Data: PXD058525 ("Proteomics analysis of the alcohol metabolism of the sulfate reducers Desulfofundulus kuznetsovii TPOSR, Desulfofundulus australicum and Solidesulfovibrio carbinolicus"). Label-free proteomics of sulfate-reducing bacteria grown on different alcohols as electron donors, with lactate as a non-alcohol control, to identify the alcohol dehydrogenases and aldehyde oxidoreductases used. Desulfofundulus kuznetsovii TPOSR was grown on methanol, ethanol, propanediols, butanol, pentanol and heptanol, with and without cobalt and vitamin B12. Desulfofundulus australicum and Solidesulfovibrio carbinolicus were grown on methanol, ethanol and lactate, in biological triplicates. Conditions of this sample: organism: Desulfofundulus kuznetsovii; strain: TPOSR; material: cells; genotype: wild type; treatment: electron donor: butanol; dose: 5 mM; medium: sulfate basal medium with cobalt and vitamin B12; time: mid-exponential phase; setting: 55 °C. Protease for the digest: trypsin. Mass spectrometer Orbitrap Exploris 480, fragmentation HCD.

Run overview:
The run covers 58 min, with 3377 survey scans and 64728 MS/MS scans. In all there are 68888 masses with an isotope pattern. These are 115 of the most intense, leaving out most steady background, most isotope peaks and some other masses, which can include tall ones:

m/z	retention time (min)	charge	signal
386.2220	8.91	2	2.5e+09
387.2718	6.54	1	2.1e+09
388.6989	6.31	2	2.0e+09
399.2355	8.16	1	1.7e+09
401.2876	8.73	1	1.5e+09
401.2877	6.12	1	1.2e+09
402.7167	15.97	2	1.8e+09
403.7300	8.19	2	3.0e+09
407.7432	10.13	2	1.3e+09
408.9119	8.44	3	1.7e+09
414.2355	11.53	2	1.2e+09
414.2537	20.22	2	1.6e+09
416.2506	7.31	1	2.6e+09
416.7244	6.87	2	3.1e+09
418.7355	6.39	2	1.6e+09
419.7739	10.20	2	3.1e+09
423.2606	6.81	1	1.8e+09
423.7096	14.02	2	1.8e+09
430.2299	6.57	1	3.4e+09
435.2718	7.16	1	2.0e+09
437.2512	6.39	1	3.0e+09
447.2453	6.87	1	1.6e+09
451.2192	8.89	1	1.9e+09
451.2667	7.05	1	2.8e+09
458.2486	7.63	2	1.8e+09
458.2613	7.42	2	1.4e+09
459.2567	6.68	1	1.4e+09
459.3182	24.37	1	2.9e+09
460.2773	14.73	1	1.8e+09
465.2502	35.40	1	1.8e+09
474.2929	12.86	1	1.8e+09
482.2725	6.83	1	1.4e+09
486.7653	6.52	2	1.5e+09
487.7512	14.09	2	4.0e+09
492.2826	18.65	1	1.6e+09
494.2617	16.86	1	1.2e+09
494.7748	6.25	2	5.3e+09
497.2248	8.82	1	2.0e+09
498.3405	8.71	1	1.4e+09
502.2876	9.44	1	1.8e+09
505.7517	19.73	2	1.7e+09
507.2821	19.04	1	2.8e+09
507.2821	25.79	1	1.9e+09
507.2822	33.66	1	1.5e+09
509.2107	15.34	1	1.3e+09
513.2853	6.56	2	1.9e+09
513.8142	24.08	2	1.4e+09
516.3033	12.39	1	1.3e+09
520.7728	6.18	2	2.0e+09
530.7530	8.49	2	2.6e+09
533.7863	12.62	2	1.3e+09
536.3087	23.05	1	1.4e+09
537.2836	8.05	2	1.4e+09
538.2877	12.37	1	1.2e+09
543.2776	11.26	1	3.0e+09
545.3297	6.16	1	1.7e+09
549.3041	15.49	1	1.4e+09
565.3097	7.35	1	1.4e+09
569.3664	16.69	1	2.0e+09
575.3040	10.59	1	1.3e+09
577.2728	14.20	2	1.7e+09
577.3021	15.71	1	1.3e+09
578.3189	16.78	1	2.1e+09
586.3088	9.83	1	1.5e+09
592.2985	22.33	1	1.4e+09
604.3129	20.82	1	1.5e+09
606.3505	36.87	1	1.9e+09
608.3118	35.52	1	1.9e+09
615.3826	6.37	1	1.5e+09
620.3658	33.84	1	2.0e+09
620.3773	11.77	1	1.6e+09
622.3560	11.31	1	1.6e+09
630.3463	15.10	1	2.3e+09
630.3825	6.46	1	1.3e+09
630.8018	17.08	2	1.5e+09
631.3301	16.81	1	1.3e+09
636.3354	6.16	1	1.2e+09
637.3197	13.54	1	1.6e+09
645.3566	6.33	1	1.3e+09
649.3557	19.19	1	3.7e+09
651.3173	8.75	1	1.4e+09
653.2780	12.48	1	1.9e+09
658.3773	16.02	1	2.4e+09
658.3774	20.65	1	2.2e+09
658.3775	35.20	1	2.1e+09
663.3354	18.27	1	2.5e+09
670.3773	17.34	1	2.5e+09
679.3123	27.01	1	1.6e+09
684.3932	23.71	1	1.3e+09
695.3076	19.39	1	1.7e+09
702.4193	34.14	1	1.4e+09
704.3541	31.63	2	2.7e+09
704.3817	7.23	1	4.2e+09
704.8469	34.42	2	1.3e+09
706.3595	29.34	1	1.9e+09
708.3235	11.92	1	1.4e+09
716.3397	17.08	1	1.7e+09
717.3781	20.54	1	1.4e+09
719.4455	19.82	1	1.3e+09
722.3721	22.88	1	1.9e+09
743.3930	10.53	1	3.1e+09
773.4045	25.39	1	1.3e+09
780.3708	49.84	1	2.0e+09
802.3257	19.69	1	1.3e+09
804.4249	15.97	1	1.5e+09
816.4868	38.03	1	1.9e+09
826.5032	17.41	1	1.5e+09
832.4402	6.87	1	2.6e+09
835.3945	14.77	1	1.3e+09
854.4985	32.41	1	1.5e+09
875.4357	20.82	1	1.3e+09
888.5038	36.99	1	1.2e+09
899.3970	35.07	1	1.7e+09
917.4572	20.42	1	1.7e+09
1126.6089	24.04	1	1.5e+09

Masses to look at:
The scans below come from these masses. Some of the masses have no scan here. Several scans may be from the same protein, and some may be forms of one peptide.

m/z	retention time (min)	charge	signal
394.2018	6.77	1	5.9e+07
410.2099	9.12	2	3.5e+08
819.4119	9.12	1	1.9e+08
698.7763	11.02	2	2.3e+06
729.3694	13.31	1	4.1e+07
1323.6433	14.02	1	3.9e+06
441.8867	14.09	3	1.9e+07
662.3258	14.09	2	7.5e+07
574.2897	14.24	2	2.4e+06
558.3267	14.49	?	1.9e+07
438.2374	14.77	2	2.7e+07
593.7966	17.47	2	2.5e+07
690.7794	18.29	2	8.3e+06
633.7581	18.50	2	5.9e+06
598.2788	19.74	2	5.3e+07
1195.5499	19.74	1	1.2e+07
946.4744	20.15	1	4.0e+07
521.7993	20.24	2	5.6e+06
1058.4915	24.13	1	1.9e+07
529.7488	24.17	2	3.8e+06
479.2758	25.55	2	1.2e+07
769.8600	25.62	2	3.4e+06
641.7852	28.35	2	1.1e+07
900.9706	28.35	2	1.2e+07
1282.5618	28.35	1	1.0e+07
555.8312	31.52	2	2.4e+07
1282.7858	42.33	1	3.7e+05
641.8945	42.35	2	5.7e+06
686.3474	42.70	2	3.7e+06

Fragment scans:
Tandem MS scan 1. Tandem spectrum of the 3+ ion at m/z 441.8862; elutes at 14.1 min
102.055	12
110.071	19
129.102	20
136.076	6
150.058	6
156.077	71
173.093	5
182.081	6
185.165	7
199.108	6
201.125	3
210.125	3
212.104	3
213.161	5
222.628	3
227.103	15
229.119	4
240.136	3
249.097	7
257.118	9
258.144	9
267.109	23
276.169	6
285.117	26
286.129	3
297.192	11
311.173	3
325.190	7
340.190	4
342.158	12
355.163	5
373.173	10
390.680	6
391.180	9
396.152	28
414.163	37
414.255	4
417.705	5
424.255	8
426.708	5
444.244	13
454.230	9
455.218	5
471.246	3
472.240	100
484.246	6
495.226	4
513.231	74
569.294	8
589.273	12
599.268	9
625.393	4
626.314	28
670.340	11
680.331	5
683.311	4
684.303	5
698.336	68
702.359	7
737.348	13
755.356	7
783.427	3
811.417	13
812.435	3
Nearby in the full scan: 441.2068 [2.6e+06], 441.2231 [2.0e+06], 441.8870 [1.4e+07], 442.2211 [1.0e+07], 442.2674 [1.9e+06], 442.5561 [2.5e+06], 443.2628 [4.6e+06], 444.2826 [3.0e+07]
Putative IDs: {"KEDVPEIVEEH": "99%"}
Protein: NADH-quinone oxidoreductase subunit F (SAMN02745218_01106, A0A1M4XJ69, Desulfofundulus australicus)
Peak assignments: 102.055 = Imm-E, 110.071 = Imm-H, 156.077 = y1, 185.165 = IV-CO internal, 199.108 = PE-CO internal, 201.125 = VE-CO internal, 213.161 = IV internal, 227.103 = PE internal, 229.119 = VE internal, 240.136 = b2-H2O, 257.118 = y4 2+, 258.144 = b2, 267.109 = y2-H2O, 285.117 = y2, 355.163 = b3-H2O, 373.173 = b3, 396.152 = y3-H2O, 414.163 = y3, 417.705 = y7-H2O 2+, 426.708 = y7 2+, 444.244 = a4, 454.230 = b4-H2O, 455.218 = b4-NH3, 471.246 = EIVE internal, 472.240 = b4, 513.231 = y4, 569.294 = b5, 589.273 = y10-H2O 2+, 626.314 = y5, 670.340 = a6, 680.331 = b6-H2O, 698.336 = b6, 737.348 = y6-H2O, 755.356 = y6, 783.427 = a7, 811.417 = b7

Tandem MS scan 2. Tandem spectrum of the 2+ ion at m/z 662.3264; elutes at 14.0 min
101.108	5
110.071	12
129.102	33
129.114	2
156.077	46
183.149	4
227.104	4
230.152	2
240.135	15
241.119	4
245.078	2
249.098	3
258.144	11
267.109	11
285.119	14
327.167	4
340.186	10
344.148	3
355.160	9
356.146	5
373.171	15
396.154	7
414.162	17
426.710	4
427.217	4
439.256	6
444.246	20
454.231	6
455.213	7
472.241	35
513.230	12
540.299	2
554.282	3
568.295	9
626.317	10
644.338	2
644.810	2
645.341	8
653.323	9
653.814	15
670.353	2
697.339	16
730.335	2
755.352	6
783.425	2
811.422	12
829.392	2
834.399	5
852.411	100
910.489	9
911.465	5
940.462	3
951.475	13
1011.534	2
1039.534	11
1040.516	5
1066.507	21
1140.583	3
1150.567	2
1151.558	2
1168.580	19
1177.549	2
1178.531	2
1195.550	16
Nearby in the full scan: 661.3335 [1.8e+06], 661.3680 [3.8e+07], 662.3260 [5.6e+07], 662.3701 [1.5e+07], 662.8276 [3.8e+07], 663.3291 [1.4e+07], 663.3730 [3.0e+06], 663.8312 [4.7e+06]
The same neutral mass as scan 1, at another charge and at about the same time. Recurring here: that scan's b7, y1, y2, y3, y4, y5, y6 and y7 2+.
Putative IDs: {"KEDVPEIVEEH": "99%"}
Protein: NADH-quinone oxidoreductase subunit F (SAMN02745218_01106, A0A1M4XJ69, Desulfofundulus australicus)
Peak assignments: 101.108 = a1, 110.071 = Imm-H, 156.077 = y1, 227.104 = PE internal, 230.152 = a2, 240.135 = b2-H2O, 241.119 = b2-NH3, 245.078 = ED internal, 258.144 = b2, 267.109 = y2-H2O, 285.119 = y2, 340.186 = PEI internal, 344.148 = EDV internal, 355.160 = b3-H2O, 356.146 = b3-NH3, 373.171 = b3, 396.154 = y3-H2O, 414.162 = y3, 426.710 = y7 2+, 439.256 = VPEI internal, 444.246 = a4, 454.231 = b4-H2O, 455.213 = b4-NH3, 472.241 = b4, 513.230 = y4, 568.295 = PEIVE internal, 626.317 = y5, 653.323 = precursor-H2O 2+, 653.814 = precursor-NH3 2+, 697.339 = PEIVEE internal, 755.352 = y6, 783.425 = a7, 811.422 = b7, 834.399 = y7-H2O, 852.411 = y7, 910.489 = b8, 951.475 = y8, 1011.534 = a9, 1039.534 = b9, 1066.507 = y9, 1140.583 = a10, 1150.567 = b10-H2O, 1151.558 = b10-NH3, 1168.580 = b10, 1177.549 = y10-H2O, 1195.550 = y10

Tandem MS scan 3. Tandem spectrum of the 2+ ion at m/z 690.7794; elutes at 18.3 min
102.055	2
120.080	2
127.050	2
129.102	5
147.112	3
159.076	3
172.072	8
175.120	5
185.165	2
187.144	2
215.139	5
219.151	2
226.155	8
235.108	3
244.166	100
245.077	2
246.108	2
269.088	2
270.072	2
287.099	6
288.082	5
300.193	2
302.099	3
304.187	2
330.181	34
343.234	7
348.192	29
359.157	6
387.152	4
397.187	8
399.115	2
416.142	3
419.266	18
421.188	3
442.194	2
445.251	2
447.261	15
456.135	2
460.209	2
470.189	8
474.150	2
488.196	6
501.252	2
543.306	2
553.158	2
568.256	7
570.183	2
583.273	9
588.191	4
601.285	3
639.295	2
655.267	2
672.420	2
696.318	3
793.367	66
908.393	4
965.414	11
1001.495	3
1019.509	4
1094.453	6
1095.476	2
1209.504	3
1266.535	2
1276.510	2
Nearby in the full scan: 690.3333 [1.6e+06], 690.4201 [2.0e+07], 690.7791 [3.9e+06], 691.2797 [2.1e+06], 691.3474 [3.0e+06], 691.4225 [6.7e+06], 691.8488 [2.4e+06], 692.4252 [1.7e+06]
Putative IDs: {"NGDEGDPGAFMDR": "99%"}
Protein: NADH-quinone oxidoreductase subunit F (SAMN02745218_01106, A0A1M4XJ69, Desulfofundulus australicus)
Peak assignments: 102.055 = Imm-E, 120.080 = Imm-F, 172.072 = b2, 175.120 = y1, 269.088 = b3-H2O, 270.072 = b3-NH3, 287.099 = b3, 302.099 = GDE internal, 397.187 = y7 2+, 399.115 = b4-NH3, 416.142 = b4, 421.188 = y3, 456.135 = b5-NH3, 568.256 = y4, 570.183 = b6-H2O, 588.191 = b6, 639.295 = y5, 696.318 = y6, 793.367 = y7, 908.393 = y8, 965.414 = y9, 1094.453 = y10

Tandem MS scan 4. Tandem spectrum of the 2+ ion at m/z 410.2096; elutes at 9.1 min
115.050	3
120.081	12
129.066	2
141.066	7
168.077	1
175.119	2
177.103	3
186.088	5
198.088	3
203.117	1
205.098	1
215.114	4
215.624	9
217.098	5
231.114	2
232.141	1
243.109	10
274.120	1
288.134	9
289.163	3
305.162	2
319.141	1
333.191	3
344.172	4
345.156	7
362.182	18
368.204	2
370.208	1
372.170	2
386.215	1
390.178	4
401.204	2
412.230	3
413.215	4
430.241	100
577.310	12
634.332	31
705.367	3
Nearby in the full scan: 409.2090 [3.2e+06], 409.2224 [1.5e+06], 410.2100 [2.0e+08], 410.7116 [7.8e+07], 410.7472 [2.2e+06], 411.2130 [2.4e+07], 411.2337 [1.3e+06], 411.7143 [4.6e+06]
Putative IDs: {"GGAGFPTGR": "99%"}
Protein: NADH-quinone oxidoreductase subunit F (SAMN02745218_01106, A0A1M4XJ69, Desulfofundulus australicus)
Peak assignments: 115.050 = b2, 120.081 = Imm-F, 129.066 = GA internal, 168.077 = b3-H2O, 175.119 = y1, 177.103 = GF-CO internal, 186.088 = b3, 205.098 = GF internal, 215.114 = y2-NH3, 215.624 = y4 2+, 232.141 = y2, 243.109 = b4, 333.191 = y3, 362.182 = a5, 372.170 = b5-H2O, 390.178 = b5, 401.204 = precursor-H2O 2+, 412.230 = y4-H2O, 413.215 = y4-NH3, 430.241 = y4, 577.310 = y5, 634.332 = y6, 705.367 = y7

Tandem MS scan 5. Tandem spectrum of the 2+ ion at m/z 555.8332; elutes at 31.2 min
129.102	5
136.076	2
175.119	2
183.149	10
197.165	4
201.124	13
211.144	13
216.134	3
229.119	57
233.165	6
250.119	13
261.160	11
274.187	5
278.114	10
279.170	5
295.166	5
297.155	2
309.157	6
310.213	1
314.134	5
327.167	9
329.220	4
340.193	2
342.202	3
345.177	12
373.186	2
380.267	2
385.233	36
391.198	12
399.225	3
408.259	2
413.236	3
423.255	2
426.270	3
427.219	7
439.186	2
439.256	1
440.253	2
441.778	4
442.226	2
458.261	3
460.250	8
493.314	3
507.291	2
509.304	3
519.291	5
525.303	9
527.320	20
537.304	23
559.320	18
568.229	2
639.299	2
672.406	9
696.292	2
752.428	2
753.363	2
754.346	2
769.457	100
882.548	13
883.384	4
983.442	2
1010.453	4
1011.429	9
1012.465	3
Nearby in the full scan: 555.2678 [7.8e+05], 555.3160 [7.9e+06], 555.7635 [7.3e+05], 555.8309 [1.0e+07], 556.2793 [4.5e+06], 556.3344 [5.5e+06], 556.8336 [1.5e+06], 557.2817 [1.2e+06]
Putative IDs: {"VEIPLVGEVR": "99%"}
Protein: Pyruvate, phosphate dikinase (SAMN02745219_00017, A0A1M6A5N3, Desulfofundulus thermosubterraneus)
Peak assignments: 175.119 = y1, 183.149 = IP-CO internal, 201.124 = a2, 211.144 = IP internal, 229.119 = b2, 274.187 = y2, 310.213 = PLV internal, 342.202 = b3, 385.233 = y7 2+, 399.225 = LVGE internal, 439.256 = b4, 441.778 = y8 2+, 460.250 = y4, 559.320 = y5, 672.406 = y6, 752.428 = y7-NH3, 769.457 = y7, 882.548 = y8

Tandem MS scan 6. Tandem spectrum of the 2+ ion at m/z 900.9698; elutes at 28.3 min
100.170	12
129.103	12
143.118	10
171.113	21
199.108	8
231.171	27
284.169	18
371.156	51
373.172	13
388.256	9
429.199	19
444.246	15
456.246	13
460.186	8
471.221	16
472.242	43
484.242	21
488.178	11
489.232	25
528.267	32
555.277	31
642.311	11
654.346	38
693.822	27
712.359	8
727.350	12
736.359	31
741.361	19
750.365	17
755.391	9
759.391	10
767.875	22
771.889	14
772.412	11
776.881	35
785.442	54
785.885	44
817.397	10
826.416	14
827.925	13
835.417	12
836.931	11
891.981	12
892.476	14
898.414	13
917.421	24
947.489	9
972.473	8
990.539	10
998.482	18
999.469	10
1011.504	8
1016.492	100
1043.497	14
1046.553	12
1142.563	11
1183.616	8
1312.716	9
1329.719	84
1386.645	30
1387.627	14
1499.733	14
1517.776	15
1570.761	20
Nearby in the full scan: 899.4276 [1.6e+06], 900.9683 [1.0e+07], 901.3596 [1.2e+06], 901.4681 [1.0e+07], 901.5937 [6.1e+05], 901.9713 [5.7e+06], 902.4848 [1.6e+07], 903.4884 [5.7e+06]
Putative IDs: unknown

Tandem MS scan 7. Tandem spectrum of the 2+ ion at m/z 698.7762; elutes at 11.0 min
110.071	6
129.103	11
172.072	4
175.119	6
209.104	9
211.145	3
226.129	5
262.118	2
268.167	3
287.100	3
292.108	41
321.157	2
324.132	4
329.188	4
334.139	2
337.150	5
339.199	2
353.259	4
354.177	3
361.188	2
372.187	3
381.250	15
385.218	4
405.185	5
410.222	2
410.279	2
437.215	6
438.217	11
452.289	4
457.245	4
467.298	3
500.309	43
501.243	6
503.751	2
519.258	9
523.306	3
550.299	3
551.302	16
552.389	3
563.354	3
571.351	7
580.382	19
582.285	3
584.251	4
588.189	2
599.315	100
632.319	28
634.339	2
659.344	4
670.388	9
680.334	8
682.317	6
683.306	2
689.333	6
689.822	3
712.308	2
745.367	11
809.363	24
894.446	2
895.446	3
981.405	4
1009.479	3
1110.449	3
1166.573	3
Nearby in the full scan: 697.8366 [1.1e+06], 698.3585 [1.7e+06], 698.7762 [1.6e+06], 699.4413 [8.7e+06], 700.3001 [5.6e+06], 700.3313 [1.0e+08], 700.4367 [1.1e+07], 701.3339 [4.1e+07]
Compared with scan 3, this peptide measures about 15.99 Da heavier. Recurring here: that scan's b2, b3, b6 and y1. Shifted by that mass, divided by the ion's charge: scan 3's y4 to 584.251, y6 to 712.308, y7 to 809.363, y7 2+ to 405.185, y9 to 981.405.
Putative IDs: {"NGDEGDPGAFM[+15.9949]DR": "80%"}
Protein: NADH-quinone oxidoreductase subunit F (SAMN02745218_01106, A0A1M4XJ69, Desulfofundulus australicus), if the peptide is right
Peak assignments: 172.072 = b2, 175.119 = y1, 287.100 = b3, 405.185 = y7 2+, 584.251 = y4, 588.189 = b6, 712.308 = y6, 745.367 = y7-CH4SO, 809.363 = y7, 981.405 = y9, 1110.449 = y10

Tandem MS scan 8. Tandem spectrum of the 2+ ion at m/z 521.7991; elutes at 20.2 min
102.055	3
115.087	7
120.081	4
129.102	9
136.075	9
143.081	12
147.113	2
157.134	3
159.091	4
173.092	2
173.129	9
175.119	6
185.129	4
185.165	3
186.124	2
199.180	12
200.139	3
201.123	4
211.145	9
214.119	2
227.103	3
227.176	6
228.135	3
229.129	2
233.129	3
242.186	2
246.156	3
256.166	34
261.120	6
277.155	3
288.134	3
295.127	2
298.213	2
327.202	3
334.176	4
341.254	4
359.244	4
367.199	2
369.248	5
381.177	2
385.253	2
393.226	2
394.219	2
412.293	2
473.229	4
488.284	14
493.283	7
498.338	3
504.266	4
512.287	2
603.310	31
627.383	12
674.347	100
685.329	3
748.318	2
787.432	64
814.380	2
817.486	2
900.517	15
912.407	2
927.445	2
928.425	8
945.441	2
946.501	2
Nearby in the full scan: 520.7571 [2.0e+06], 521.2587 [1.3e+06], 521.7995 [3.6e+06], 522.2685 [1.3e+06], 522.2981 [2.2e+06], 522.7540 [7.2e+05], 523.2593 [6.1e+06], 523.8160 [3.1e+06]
Putative IDs: {"AALLADEIAR": "99%"}
Protein: Pyruvate, phosphate dikinase (SAMN02745219_00017, A0A1M6A5N3, Desulfofundulus thermosubterraneus)
Peak assignments: 102.055 = Imm-E, 115.087 = a2, 143.081 = b2, 157.134 = AL-CO internal, 175.119 = y1, 185.129 = AL internal, 199.180 = LL-CO internal, 227.176 = LL internal, 229.129 = y2-NH3, 246.156 = y2, 256.166 = b3, 298.213 = ALL internal, 341.254 = a4, 359.244 = y3, 369.248 = b4, 394.219 = y7 2+, 488.284 = y4, 603.310 = y5, 674.347 = y6, 787.432 = y7, 900.517 = y8

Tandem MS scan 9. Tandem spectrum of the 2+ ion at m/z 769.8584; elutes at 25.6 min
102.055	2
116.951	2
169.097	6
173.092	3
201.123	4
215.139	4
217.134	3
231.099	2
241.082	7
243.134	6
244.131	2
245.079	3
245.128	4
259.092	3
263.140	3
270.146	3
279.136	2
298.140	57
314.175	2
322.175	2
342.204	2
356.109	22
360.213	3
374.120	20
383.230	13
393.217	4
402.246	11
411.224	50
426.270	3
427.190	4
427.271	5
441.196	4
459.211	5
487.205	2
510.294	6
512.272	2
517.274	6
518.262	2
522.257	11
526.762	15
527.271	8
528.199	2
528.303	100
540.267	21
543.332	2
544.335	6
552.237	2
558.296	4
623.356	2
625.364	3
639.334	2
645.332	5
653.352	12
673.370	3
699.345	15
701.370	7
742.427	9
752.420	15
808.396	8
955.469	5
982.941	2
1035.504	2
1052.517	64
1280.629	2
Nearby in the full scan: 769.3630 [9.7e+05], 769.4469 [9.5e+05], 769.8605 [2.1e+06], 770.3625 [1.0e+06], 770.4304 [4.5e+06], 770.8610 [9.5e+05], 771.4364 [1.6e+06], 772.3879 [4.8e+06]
Putative IDs: {"EEDIPFYQN[+0.9840]QVR": "99%"}
Protein: NADH-quinone oxidoreductase subunit F (SAMN02745218_01106, A0A1M4XJ69, Desulfofundulus australicus)
Peak assignments: 102.055 = a1, 231.099 = a2, 241.082 = b2-H2O, 259.092 = b2, 356.109 = b3-H2O, 374.120 = b3, 402.246 = y3, 459.211 = a4, 487.205 = b4, 517.274 = y4, 526.762 = y8 2+, 645.332 = y5, 808.396 = y6, 955.469 = y7, 1052.517 = y8, 1280.629 = y10

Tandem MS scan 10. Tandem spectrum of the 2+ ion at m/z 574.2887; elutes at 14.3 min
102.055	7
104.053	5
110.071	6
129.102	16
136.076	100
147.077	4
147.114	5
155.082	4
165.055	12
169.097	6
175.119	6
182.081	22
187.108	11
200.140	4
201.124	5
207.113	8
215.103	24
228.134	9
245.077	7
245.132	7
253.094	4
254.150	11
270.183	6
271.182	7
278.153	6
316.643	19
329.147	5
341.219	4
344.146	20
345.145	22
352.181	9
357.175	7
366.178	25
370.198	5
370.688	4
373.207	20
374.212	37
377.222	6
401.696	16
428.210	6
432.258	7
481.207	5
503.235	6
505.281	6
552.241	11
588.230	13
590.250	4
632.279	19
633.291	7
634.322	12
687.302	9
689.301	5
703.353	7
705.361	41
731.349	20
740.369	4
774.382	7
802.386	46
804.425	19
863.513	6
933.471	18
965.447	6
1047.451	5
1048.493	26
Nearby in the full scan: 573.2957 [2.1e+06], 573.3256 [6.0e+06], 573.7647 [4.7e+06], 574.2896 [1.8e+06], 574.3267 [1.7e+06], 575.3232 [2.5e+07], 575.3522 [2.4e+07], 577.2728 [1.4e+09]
Putative IDs: {"VDEVAEQVMK": "99%"}
Protein: Pyruvate, phosphate dikinase (SAMN02745219_00017, A0A1M6A5N3, Desulfofundulus thermosubterraneus)
Peak assignments: 102.055 = Imm-E, 104.053 = Imm-M, 129.102 = y1-H2O, 147.114 = y1, 187.108 = a2, 215.103 = b2, 278.153 = y2, 329.147 = AEQ internal, 344.146 = b3, 357.175 = EQV internal, 377.222 = y3, 505.281 = y4, 634.322 = y5, 705.361 = y6, 804.425 = y7, 933.471 = y8, 1048.493 = y9

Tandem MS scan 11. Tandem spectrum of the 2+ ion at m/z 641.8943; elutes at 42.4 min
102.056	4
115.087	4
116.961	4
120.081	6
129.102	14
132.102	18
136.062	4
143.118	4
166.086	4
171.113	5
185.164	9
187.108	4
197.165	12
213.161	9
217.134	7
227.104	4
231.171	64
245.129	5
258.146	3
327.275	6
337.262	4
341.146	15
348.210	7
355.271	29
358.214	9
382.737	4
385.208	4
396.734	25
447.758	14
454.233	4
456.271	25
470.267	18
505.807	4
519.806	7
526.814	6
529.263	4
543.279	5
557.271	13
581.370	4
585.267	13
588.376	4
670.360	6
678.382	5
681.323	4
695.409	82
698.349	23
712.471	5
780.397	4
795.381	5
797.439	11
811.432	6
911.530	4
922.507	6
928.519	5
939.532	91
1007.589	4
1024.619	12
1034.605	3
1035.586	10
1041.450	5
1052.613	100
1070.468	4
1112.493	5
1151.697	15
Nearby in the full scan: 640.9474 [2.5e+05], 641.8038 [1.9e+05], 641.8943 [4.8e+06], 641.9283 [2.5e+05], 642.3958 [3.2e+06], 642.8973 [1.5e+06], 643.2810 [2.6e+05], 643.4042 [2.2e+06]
Putative IDs: {"KILPENPFIVL": "99%"}
Protein: Pyruvate, phosphate dikinase (SAMN02745219_00017, A0A1M6A5N3, Desulfofundulus thermosubterraneus)
Peak assignments: 102.056 = Imm-E, 120.081 = Imm-F, 132.102 = y1, 213.161 = y2-H2O, 217.134 = PF-CO internal, 227.104 = PE internal, 231.171 = y2, 245.129 = PF internal, 327.275 = a3, 337.262 = b3-H2O, 341.146 = PEN internal, 348.210 = b6 2+, 355.271 = b3, 358.214 = PFI internal, 396.734 = b7 2+, 454.233 = LPEN internal, 470.267 = b8 2+, 526.814 = b9 2+, 581.370 = b5, 585.267 = PENPF internal, 588.376 = y5, 678.382 = b6-NH3, 695.409 = b6, 698.349 = PENPFI internal, 911.530 = a8, 922.507 = b8-NH3, 928.519 = y8, 939.532 = b8, 1024.619 = a9, 1034.605 = b9-H2O, 1035.586 = b9-NH3, 1052.613 = b9, 1151.697 = b10

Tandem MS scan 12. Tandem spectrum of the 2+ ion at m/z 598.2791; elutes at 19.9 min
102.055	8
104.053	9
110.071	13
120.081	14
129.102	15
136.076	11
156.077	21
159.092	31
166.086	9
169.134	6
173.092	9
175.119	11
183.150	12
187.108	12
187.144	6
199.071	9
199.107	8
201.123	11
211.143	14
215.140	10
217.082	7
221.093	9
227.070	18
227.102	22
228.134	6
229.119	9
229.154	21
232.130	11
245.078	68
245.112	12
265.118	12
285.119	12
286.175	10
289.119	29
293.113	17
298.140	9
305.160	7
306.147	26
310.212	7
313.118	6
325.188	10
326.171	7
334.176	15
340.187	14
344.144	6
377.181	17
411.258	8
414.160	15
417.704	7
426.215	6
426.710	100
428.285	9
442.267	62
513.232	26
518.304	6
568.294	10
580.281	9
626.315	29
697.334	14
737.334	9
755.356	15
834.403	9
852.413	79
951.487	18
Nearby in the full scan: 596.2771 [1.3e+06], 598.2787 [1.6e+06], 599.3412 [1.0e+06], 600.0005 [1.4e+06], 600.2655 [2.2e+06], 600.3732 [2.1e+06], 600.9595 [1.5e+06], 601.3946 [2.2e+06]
Against scan 1, this peptide measures about 128.09 Da lighter. The peaks in common include scan 1's y1, y2, y3, y4, y5, y6 and y7 2+. Moved by the same mass: scan 1's b3 to 245.078 (b2 here), b4 to 344.144 (b3 here).
Putative IDs: {"EDVPEIVEEH": "99%"}
Protein: NADH-quinone oxidoreductase subunit F (SAMN02745218_01106, A0A1M4XJ69, Desulfofundulus australicus)
Peak assignments: 102.055 = a1, 110.071 = Imm-H, 156.077 = y1, 199.107 = PE-CO internal, 201.123 = VE-CO internal, 217.082 = a2, 227.070 = b2-H2O, 227.102 = PE internal, 229.119 = VE internal, 245.078 = b2, 285.119 = y2, 326.171 = VPE internal, 340.187 = PEI internal, 344.144 = b3, 414.160 = y3, 417.704 = y7-H2O 2+, 426.710 = y7 2+, 513.232 = y4, 568.294 = PEIVE internal, 626.315 = y5, 737.334 = y6-H2O, 755.356 = y6, 834.403 = y7-H2O, 852.413 = y7, 951.487 = y8

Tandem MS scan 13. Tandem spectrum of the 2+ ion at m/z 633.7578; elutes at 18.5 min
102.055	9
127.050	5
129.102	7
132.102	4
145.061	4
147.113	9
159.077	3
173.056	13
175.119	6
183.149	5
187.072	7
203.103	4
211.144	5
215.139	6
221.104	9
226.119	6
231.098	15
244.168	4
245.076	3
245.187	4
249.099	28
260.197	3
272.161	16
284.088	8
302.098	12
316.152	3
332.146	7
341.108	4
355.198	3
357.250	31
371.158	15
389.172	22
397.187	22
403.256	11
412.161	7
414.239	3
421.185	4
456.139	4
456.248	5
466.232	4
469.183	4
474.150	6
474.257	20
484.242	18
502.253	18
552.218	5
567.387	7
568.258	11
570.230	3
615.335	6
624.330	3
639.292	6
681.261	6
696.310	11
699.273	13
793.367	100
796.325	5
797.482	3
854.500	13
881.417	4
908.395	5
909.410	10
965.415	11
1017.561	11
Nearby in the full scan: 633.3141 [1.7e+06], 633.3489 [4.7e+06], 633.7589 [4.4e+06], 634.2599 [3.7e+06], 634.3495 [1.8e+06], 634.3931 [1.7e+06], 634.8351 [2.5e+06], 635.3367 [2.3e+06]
Relative to scan 3, the neutral mass is about 114.04 Da lighter. Shared peaks include scan 3's y3, y4, y5, y6, y7, y7 2+, y8 and y9. Shifted by that mass: scan 3's b3 to 173.056 (b2 here), b4 to 302.098 (b3 here), b6 to 474.150 (b5 here).
Putative IDs: {"GDEGDPGAFMDR": "99%"}
Protein: NADH-quinone oxidoreductase subunit F (SAMN02745218_01106, A0A1M4XJ69, Desulfofundulus australicus)
Peak assignments: 102.055 = Imm-E, 145.061 = a2, 173.056 = b2, 175.119 = y1, 226.119 = PGA internal, 284.088 = b3-H2O, 302.098 = b3, 341.108 = b4-H2O, 397.187 = y7 2+, 421.185 = y3, 456.139 = b5-H2O, 474.150 = b5, 568.258 = y4, 639.292 = y5, 696.310 = y6, 793.367 = y7, 908.395 = y8, 965.415 = y9

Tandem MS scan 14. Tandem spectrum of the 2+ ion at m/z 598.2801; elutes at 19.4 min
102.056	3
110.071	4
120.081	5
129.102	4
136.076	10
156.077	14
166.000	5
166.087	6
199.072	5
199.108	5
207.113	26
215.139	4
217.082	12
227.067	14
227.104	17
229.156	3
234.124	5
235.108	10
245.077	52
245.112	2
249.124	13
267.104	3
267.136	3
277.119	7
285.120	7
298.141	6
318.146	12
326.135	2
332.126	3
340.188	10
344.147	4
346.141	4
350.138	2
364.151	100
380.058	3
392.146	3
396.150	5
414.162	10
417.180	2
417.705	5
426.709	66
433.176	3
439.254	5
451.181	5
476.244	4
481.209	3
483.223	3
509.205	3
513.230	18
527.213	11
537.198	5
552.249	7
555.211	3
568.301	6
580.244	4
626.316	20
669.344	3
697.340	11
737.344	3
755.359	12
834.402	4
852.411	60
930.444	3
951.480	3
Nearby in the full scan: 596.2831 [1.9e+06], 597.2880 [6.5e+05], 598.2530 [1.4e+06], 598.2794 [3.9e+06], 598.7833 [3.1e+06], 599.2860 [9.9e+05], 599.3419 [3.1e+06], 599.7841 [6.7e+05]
The same precursor as scan 12. Shared peaks include that scan's y2, y3, y4, y5, y6, y7, y7 2+ and y8.
Putative IDs: {"EDVPEIVEEH": "99%"}
Protein: NADH-quinone oxidoreductase subunit F (SAMN02745218_01106, A0A1M4XJ69, Desulfofundulus australicus)
Peak assignments: 102.056 = a1, 110.071 = Imm-H, 156.077 = y1, 199.108 = PE-CO internal, 217.082 = a2, 227.067 = b2-H2O, 227.104 = PE internal, 245.077 = b2, 285.120 = y2, 326.135 = b3-H2O, 340.188 = PEI internal, 344.147 = b3, 396.150 = y3-H2O, 414.162 = y3, 417.705 = y7-H2O 2+, 426.709 = y7 2+, 439.254 = VPEI internal, 476.244 = y8 2+, 513.230 = y4, 568.301 = PEIVE internal, 626.316 = y5, 697.340 = PEIVEE internal, 737.344 = y6-H2O, 755.359 = y6, 834.402 = y7-H2O, 852.411 = y7, 951.480 = y8

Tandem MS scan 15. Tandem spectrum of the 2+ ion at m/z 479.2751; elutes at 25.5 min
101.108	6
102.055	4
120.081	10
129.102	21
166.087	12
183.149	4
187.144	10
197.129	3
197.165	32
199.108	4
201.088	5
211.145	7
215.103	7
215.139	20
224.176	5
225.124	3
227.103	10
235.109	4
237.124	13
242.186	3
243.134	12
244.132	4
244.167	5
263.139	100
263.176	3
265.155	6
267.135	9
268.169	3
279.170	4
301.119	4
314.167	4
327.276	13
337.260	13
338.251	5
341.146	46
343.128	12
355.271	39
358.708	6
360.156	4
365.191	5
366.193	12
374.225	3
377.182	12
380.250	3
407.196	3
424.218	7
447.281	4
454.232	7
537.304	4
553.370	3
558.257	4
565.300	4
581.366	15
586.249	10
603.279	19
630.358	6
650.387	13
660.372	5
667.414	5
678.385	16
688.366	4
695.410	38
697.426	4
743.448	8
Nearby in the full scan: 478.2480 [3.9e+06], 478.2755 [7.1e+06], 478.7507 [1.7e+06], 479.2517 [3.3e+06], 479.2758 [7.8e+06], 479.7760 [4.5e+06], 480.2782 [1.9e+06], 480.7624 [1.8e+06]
Relative to scan 11, this peptide measures about 325.24 Da lighter. Recurring here: scan 11's b3, b5 and b6. Shifted by that mass: scan 11's y5 to 263.139 (y2 here), y8 to 603.279 (y5 here).
Putative IDs: {"KILPENPF": "98%"}
Protein: Pyruvate, phosphate dikinase (SAMN02745219_00017, A0A1M6A5N3, Desulfofundulus thermosubterraneus)
Peak assignments: 101.108 = a1, 102.055 = Imm-E, 120.081 = Imm-F, 166.087 = y1, 183.149 = LP-CO internal, 199.108 = PE-CO internal, 211.145 = LP internal, 224.176 = b2-H2O, 227.103 = PE internal, 242.186 = b2, 263.139 = y2, 327.276 = a3, 337.260 = b3-H2O, 341.146 = PEN internal, 355.271 = b3, 360.156 = y3-NH3, 377.182 = y3, 454.232 = LPEN internal, 553.370 = a5, 581.366 = b5, 586.249 = y5-NH3, 603.279 = y5, 667.414 = a6, 678.385 = b6-NH3, 695.410 = b6

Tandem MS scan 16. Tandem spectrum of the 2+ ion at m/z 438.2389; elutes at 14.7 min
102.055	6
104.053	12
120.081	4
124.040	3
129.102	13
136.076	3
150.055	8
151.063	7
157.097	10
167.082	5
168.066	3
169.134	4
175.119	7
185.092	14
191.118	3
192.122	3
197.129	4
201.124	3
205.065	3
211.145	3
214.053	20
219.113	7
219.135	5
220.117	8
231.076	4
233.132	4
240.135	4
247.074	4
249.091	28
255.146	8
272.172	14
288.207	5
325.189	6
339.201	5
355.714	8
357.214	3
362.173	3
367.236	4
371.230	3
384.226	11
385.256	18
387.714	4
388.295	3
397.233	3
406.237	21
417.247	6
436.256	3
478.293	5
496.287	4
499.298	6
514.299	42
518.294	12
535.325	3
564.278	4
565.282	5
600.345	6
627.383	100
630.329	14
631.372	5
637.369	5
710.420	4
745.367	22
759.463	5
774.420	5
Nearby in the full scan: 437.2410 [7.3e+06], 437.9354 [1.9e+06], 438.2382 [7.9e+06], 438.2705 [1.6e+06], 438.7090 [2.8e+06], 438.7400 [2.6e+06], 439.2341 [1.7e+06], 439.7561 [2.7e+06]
Putative IDs: {"TM[+15.9949]IEIPR": "99%"}
Protein: Pyruvate, phosphate dikinase (SAMN02745219_00017, A0A1M6A5N3, Desulfofundulus thermosubterraneus)
Peak assignments: 102.055 = Imm-E, 104.053 = Imm-M, 175.119 = y1, 185.092 = b2-CH4SO, 211.145 = IP internal, 249.091 = b2, 255.146 = y2-NH3, 272.172 = y2, 355.714 = y6-CH4SO 2+, 362.173 = b3, 385.256 = y3, 387.714 = y6 2+, 406.237 = precursor-CH4SO 2+, 496.287 = y4-H2O, 514.299 = y4, 627.383 = y5, 710.420 = y6-CH4SO, 774.420 = y6

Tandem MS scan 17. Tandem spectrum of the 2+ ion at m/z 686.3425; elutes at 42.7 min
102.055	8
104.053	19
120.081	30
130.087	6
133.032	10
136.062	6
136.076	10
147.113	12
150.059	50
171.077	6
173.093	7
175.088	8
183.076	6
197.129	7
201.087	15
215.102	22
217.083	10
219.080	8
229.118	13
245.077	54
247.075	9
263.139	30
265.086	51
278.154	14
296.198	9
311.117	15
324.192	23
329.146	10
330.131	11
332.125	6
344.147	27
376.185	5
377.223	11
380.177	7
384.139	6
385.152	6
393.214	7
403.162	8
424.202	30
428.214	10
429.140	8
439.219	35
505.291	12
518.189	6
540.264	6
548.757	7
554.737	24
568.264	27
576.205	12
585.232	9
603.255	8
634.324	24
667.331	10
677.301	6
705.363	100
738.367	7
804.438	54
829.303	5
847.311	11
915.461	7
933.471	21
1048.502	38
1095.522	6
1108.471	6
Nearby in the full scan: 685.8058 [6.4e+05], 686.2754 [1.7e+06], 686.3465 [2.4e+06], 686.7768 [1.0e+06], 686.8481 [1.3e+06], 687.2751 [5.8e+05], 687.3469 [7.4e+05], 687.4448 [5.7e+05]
Against scan 10, this peptide measures about 224.11 Da heavier. The peaks in common include scan 10's y1, y2, y3, y5, y6, y7, y8 and y9. Shifted by that mass: scan 10's b2 to 439.219 (b4 here), b3 to 568.264 (b5 here).
Putative IDs: {"[-17.0265]-QLVDEVAEQVMK": "90%"}
Protein: Pyruvate, phosphate dikinase (SAMN02745219_00017, A0A1M6A5N3, Desulfofundulus thermosubterraneus)
Peak assignments: 102.055 = Imm-E, 104.053 = Imm-M, 130.087 = y1-NH3, 147.113 = y1, 173.093 = AE-CO internal, 183.076 = AE-H2O internal, 197.129 = a2, 201.087 = AE internal, 215.102 = VD internal, 217.083 = DE-CO internal, 229.118 = EV internal, 245.077 = DE internal, 278.154 = y2, 296.198 = a3, 324.192 = b3, 329.146 = AEQ internal, 344.147 = VDE internal, 377.223 = y3, 428.214 = VAEQ internal, 439.219 = b4, 540.264 = a5, 568.264 = b5, 634.324 = y5, 667.331 = b6, 705.363 = y6, 738.367 = b7, 804.438 = y7, 915.461 = y8-H2O, 933.471 = y8, 1048.502 = y9

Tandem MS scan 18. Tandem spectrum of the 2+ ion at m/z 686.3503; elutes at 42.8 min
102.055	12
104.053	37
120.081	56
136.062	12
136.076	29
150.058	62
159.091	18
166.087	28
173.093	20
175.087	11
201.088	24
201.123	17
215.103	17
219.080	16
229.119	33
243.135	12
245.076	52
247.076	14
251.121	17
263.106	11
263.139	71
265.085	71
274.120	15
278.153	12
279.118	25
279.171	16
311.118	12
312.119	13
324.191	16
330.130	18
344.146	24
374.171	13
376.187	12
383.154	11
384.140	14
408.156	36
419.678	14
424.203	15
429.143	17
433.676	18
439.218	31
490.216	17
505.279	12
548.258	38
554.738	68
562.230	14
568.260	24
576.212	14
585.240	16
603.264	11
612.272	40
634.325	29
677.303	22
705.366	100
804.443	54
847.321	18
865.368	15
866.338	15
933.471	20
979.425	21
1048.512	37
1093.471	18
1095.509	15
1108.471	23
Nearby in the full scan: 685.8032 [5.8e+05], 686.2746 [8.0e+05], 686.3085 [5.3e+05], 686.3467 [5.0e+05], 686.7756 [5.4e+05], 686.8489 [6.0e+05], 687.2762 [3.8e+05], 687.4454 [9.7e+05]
The same precursor as scan 17 and at about the same time. Recurring here: scan 17's b3, b4, b5, y2, y5, y6 and y8.
Putative IDs: {"[-17.0265]-QLVDEVAEQVMK": "90%"}
Protein: Pyruvate, phosphate dikinase (SAMN02745219_00017, A0A1M6A5N3, Desulfofundulus thermosubterraneus)
Peak assignments: 102.055 = Imm-E, 104.053 = Imm-M, 278.153 = y2, 324.191 = b3, 344.146 = VDE internal, 439.218 = b4, 505.279 = y4, 568.260 = b5, 634.325 = y5, 705.366 = y6, 933.471 = y8

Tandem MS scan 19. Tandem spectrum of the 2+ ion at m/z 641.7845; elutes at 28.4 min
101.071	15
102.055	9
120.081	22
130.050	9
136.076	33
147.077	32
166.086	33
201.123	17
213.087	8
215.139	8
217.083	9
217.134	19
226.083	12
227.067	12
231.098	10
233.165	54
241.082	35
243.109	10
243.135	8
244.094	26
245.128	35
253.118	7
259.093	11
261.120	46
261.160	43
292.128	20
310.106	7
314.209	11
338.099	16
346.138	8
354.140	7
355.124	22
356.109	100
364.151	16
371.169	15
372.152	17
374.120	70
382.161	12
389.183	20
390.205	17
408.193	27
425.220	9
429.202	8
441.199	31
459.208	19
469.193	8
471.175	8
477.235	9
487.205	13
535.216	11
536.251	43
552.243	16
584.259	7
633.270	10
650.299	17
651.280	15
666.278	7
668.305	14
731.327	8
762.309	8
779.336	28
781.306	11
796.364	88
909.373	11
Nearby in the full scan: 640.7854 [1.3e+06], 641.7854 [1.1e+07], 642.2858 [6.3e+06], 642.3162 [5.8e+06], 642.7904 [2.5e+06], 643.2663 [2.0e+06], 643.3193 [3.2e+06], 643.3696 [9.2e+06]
Against scan 9, this peptide measures about 256.15 Da lighter. Recurring here: that scan's b2, b3 and b4. Shifted by that mass: scan 9's y4 to 261.120 (y2 here), y5 to 389.183 (y3 here), y6 to 552.243 (y4 here), y8 to 796.364 (y6 here).
Putative IDs: {"EEDIPFYQNQ": "99%"}
Protein: NADH-quinone oxidoreductase subunit F (SAMN02745218_01106, A0A1M4XJ69, Desulfofundulus australicus)
Peak assignments: 101.071 = Imm-Q, 102.055 = a1, 120.081 = Imm-F, 130.050 = y1-NH3, 136.076 = Imm-Y, 147.077 = y1, 217.134 = PF-CO internal, 231.098 = a2, 241.082 = b2-H2O, 243.109 = y2-H2O, 244.094 = y2-NH3, 245.128 = PF internal, 259.093 = b2, 261.120 = y2, 292.128 = YQ internal, 356.109 = b3-H2O, 371.169 = y3-H2O, 372.152 = y3-NH3, 374.120 = b3, 389.183 = y3, 408.193 = PFY internal, 459.208 = a4, 469.193 = b4-H2O, 487.205 = b4, 535.216 = y4-NH3, 536.251 = PFYQ internal, 552.243 = y4, 584.259 = b5, 633.270 = precursor-NH3 2+, 650.299 = PFYQN internal, 731.327 = b6, 779.336 = y6-NH3, 796.364 = y6

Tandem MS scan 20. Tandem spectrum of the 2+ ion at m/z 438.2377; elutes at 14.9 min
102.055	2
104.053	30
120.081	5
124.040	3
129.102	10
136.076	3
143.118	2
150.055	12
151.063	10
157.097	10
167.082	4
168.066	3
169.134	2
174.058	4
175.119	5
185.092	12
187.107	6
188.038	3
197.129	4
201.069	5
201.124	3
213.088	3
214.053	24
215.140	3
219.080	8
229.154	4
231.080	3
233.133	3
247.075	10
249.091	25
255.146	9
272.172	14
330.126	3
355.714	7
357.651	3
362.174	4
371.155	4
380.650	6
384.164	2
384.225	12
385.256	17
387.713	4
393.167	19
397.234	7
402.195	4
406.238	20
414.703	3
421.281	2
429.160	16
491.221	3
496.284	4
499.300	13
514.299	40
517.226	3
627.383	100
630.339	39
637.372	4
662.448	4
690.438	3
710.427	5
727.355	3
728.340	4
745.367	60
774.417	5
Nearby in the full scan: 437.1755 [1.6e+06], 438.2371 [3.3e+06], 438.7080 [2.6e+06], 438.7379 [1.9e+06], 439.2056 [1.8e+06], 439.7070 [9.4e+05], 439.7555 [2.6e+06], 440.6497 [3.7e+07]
The same precursor as scan 16 and at about the same time. Shared peaks include scan 16's b3, y1, y2, y3, y4, y5, y6 and y6 2+.
Putative IDs: {"TM[+15.9949]IEIPR": "99%"}
Protein: Pyruvate, phosphate dikinase (SAMN02745219_00017, A0A1M6A5N3, Desulfofundulus thermosubterraneus)
Peak assignments: 102.055 = Imm-E, 104.053 = Imm-M, 175.119 = y1, 185.092 = b2-CH4SO, 231.080 = b2-H2O, 249.091 = b2, 255.146 = y2-NH3, 272.172 = y2, 355.714 = y6-CH4SO 2+, 362.174 = b3, 385.256 = y3, 387.713 = y6 2+, 406.238 = precursor-CH4SO 2+, 491.221 = b4, 496.284 = y4-H2O, 514.299 = y4, 627.383 = y5, 774.417 = y6

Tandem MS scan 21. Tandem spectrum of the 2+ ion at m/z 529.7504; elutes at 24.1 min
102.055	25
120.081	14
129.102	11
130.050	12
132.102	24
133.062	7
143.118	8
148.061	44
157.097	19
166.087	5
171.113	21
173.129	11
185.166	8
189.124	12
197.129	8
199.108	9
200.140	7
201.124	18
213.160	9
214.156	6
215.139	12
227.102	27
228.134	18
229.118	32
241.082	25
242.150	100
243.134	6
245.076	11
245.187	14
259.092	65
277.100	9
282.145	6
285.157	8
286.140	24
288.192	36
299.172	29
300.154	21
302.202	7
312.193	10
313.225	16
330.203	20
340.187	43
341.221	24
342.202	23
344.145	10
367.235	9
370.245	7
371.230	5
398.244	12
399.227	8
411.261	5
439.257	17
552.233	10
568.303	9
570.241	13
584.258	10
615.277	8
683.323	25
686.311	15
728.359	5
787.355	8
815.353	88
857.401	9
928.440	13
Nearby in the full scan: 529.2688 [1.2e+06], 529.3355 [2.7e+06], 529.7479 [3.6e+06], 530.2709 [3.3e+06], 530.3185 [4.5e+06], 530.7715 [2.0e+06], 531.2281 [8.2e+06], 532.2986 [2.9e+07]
Relative to scan 12, this peptide measures about 137.06 Da lighter. The peaks in common include scan 12's b2 and b3. Shifted by that mass: that scan's y2 to 148.061 (y1 here), y3 to 277.100 (y2 here).
Putative IDs: {"EDVPEIVEE": "98%"}
Protein: NADH-quinone oxidoreductase subunit F (SAMN02745218_01106, A0A1M4XJ69, Desulfofundulus australicus)
Peak assignments: 102.055 = a1, 130.050 = y1-H2O, 148.061 = y1, 245.076 = b2, 259.092 = y2-H2O, 277.100 = y2, 344.145 = b3, 552.233 = b5-H2O, 570.241 = b5, 683.323 = b6

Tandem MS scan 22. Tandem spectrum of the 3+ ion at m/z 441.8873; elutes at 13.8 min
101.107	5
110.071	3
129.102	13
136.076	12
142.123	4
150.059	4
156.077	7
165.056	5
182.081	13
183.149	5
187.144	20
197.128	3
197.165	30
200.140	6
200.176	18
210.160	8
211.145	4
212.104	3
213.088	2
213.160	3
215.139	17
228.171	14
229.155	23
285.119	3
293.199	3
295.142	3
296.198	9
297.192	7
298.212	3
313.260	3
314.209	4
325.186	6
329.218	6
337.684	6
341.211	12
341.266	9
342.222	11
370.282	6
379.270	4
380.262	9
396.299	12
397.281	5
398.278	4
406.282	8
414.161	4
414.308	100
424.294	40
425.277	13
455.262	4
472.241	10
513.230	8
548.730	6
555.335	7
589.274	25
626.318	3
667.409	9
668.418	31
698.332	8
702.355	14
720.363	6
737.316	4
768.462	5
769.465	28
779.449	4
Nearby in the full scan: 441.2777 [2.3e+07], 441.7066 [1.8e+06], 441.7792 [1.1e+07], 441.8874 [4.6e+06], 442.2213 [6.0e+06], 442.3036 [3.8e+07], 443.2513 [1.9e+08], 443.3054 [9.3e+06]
Same neutral mass as scan 2, at another charge and at about the same time. Recurring here: scan 2's b4, y1, y2, y3, y4 and y5.
Putative IDs: {"KEDVPEIVEEH": "85%"}
Protein: NADH-quinone oxidoreductase subunit F (SAMN02745218_01106, A0A1M4XJ69, Desulfofundulus australicus)
Peak assignments: 101.107 = a1, 110.071 = Imm-H, 156.077 = y1, 285.119 = y2, 414.161 = y3, 472.241 = b4, 513.230 = y4, 589.274 = y10-H2O 2+, 626.318 = y5, 698.332 = b6

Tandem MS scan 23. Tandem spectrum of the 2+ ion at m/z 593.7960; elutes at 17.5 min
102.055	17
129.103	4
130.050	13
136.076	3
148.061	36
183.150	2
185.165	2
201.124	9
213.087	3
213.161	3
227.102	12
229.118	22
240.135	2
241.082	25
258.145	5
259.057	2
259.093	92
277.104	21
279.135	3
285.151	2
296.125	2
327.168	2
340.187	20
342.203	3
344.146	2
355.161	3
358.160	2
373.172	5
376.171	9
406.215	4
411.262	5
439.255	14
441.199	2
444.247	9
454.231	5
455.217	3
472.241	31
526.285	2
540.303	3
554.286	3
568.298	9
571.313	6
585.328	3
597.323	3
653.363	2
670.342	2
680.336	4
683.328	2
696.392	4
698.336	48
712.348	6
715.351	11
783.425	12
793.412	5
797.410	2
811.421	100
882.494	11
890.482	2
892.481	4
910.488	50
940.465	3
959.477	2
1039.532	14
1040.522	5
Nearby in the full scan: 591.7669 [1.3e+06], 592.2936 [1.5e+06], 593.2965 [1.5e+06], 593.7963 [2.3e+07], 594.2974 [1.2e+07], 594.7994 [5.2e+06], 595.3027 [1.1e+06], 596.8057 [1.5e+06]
Compared with scan 21, the neutral mass is about 128.09 Da heavier. Recurring here: scan 21's y1 and y2. Moved by the same mass: scan 21's b2 to 373.172 (b3 here), b3 to 472.241 (b4 here), b5 to 698.336 (b6 here), b6 to 811.421 (b7 here).
Putative IDs: {"KEDVPEIVEE": "99%"}
Protein: NADH-quinone oxidoreductase subunit F (SAMN02745218_01106, A0A1M4XJ69, Desulfofundulus australicus)
Peak assignments: 102.055 = Imm-E, 130.050 = y1-H2O, 148.061 = y1, 185.165 = IV-CO internal, 201.124 = VE-CO internal, 213.161 = IV internal, 227.102 = PE internal, 229.118 = VE internal, 240.135 = b2-H2O, 258.145 = b2, 259.093 = y2-H2O, 277.104 = y2, 285.151 = b5 2+, 340.187 = PEI internal, 342.203 = EIV internal, 344.146 = EDV internal, 355.161 = b3-H2O, 358.160 = y3-H2O, 373.172 = b3, 376.171 = y3, 406.215 = b7 2+, 439.255 = VPEI internal, 441.199 = EDVP internal, 444.247 = a4, 454.231 = b4-H2O, 455.217 = b4-NH3, 472.241 = b4, 568.298 = PEIVE internal, 670.342 = a6, 698.336 = b6, 715.351 = y6, 783.425 = a7, 793.412 = b7-H2O, 811.421 = b7, 882.494 = a8, 892.481 = b8-H2O, 910.488 = b8, 1039.532 = b9

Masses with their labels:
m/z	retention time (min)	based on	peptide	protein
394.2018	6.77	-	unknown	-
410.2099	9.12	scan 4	GGAGFPTGR	NADH-quinone oxidoreductase subunit F (A0A1M4XJ69)
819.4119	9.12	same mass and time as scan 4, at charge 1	GGAGFPTGR	NADH-quinone oxidoreductase subunit F (A0A1M4XJ69)
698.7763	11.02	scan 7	NGDEGDPGAFM[+15.9949]DR (uncertain)	NADH-quinone oxidoreductase subunit F (A0A1M4XJ69), if the peptide is right
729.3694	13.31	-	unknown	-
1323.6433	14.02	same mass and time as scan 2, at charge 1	KEDVPEIVEEH	NADH-quinone oxidoreductase subunit F (A0A1M4XJ69)
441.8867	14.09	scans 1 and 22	KEDVPEIVEEH	NADH-quinone oxidoreductase subunit F (A0A1M4XJ69)
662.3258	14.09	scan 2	KEDVPEIVEEH	NADH-quinone oxidoreductase subunit F (A0A1M4XJ69)
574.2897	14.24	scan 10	VDEVAEQVMK	Pyruvate, phosphate dikinase (A0A1M6A5N3)
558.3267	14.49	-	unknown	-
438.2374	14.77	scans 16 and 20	TM[+15.9949]IEIPR	Pyruvate, phosphate dikinase (A0A1M6A5N3)
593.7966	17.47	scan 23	KEDVPEIVEE	NADH-quinone oxidoreductase subunit F (A0A1M4XJ69)
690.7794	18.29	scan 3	NGDEGDPGAFMDR	NADH-quinone oxidoreductase subunit F (A0A1M4XJ69)
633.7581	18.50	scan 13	GDEGDPGAFMDR	NADH-quinone oxidoreductase subunit F (A0A1M4XJ69)
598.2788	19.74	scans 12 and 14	EDVPEIVEEH	NADH-quinone oxidoreductase subunit F (A0A1M4XJ69)
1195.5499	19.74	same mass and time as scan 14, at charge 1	EDVPEIVEEH	NADH-quinone oxidoreductase subunit F (A0A1M4XJ69)
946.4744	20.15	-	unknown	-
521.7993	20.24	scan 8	AALLADEIAR	Pyruvate, phosphate dikinase (A0A1M6A5N3)
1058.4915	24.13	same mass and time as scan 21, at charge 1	EDVPEIVEE	NADH-quinone oxidoreductase subunit F (A0A1M4XJ69)
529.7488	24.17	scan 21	EDVPEIVEE	NADH-quinone oxidoreductase subunit F (A0A1M4XJ69)
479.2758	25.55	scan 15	KILPENPF	Pyruvate, phosphate dikinase (A0A1M6A5N3)
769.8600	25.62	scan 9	EEDIPFYQN[+0.9840]QVR	NADH-quinone oxidoreductase subunit F (A0A1M4XJ69)
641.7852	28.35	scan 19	EEDIPFYQNQ	NADH-quinone oxidoreductase subunit F (A0A1M4XJ69)
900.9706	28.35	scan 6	unknown	-
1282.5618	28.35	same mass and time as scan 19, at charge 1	EEDIPFYQNQ	NADH-quinone oxidoreductase subunit F (A0A1M4XJ69)
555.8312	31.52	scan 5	VEIPLVGEVR	Pyruvate, phosphate dikinase (A0A1M6A5N3)
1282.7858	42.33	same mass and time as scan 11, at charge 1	KILPENPFIVL	Pyruvate, phosphate dikinase (A0A1M6A5N3)
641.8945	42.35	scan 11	KILPENPFIVL	Pyruvate, phosphate dikinase (A0A1M6A5N3)
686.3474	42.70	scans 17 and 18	[-17.0265]-QLVDEVAEQVMK	Pyruvate, phosphate dikinase (A0A1M6A5N3)

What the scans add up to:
- Scans 1, 2, 3, 4, 9, 12, 13, 14, 19, 21, 22 and 23: 9 peptides of NADH-quinone oxidoreductase subunit F (SAMN02745218_01106, A0A1M4XJ69, Desulfofundulus australicus). These scans cover residues 101-111, 135-146, 197-205 and 223-235 of its 626 residues. Scan 7 may belong here too.
- Scans 5, 8, 10, 11, 15, 16, 17, 18 and 20: 7 peptides of Pyruvate, phosphate dikinase (SAMN02745219_00017, A0A1M6A5N3, Desulfofundulus thermosubterraneus). These scans cover residues 708-717, 724-735, 747-763 and 799-809 of its 880 residues.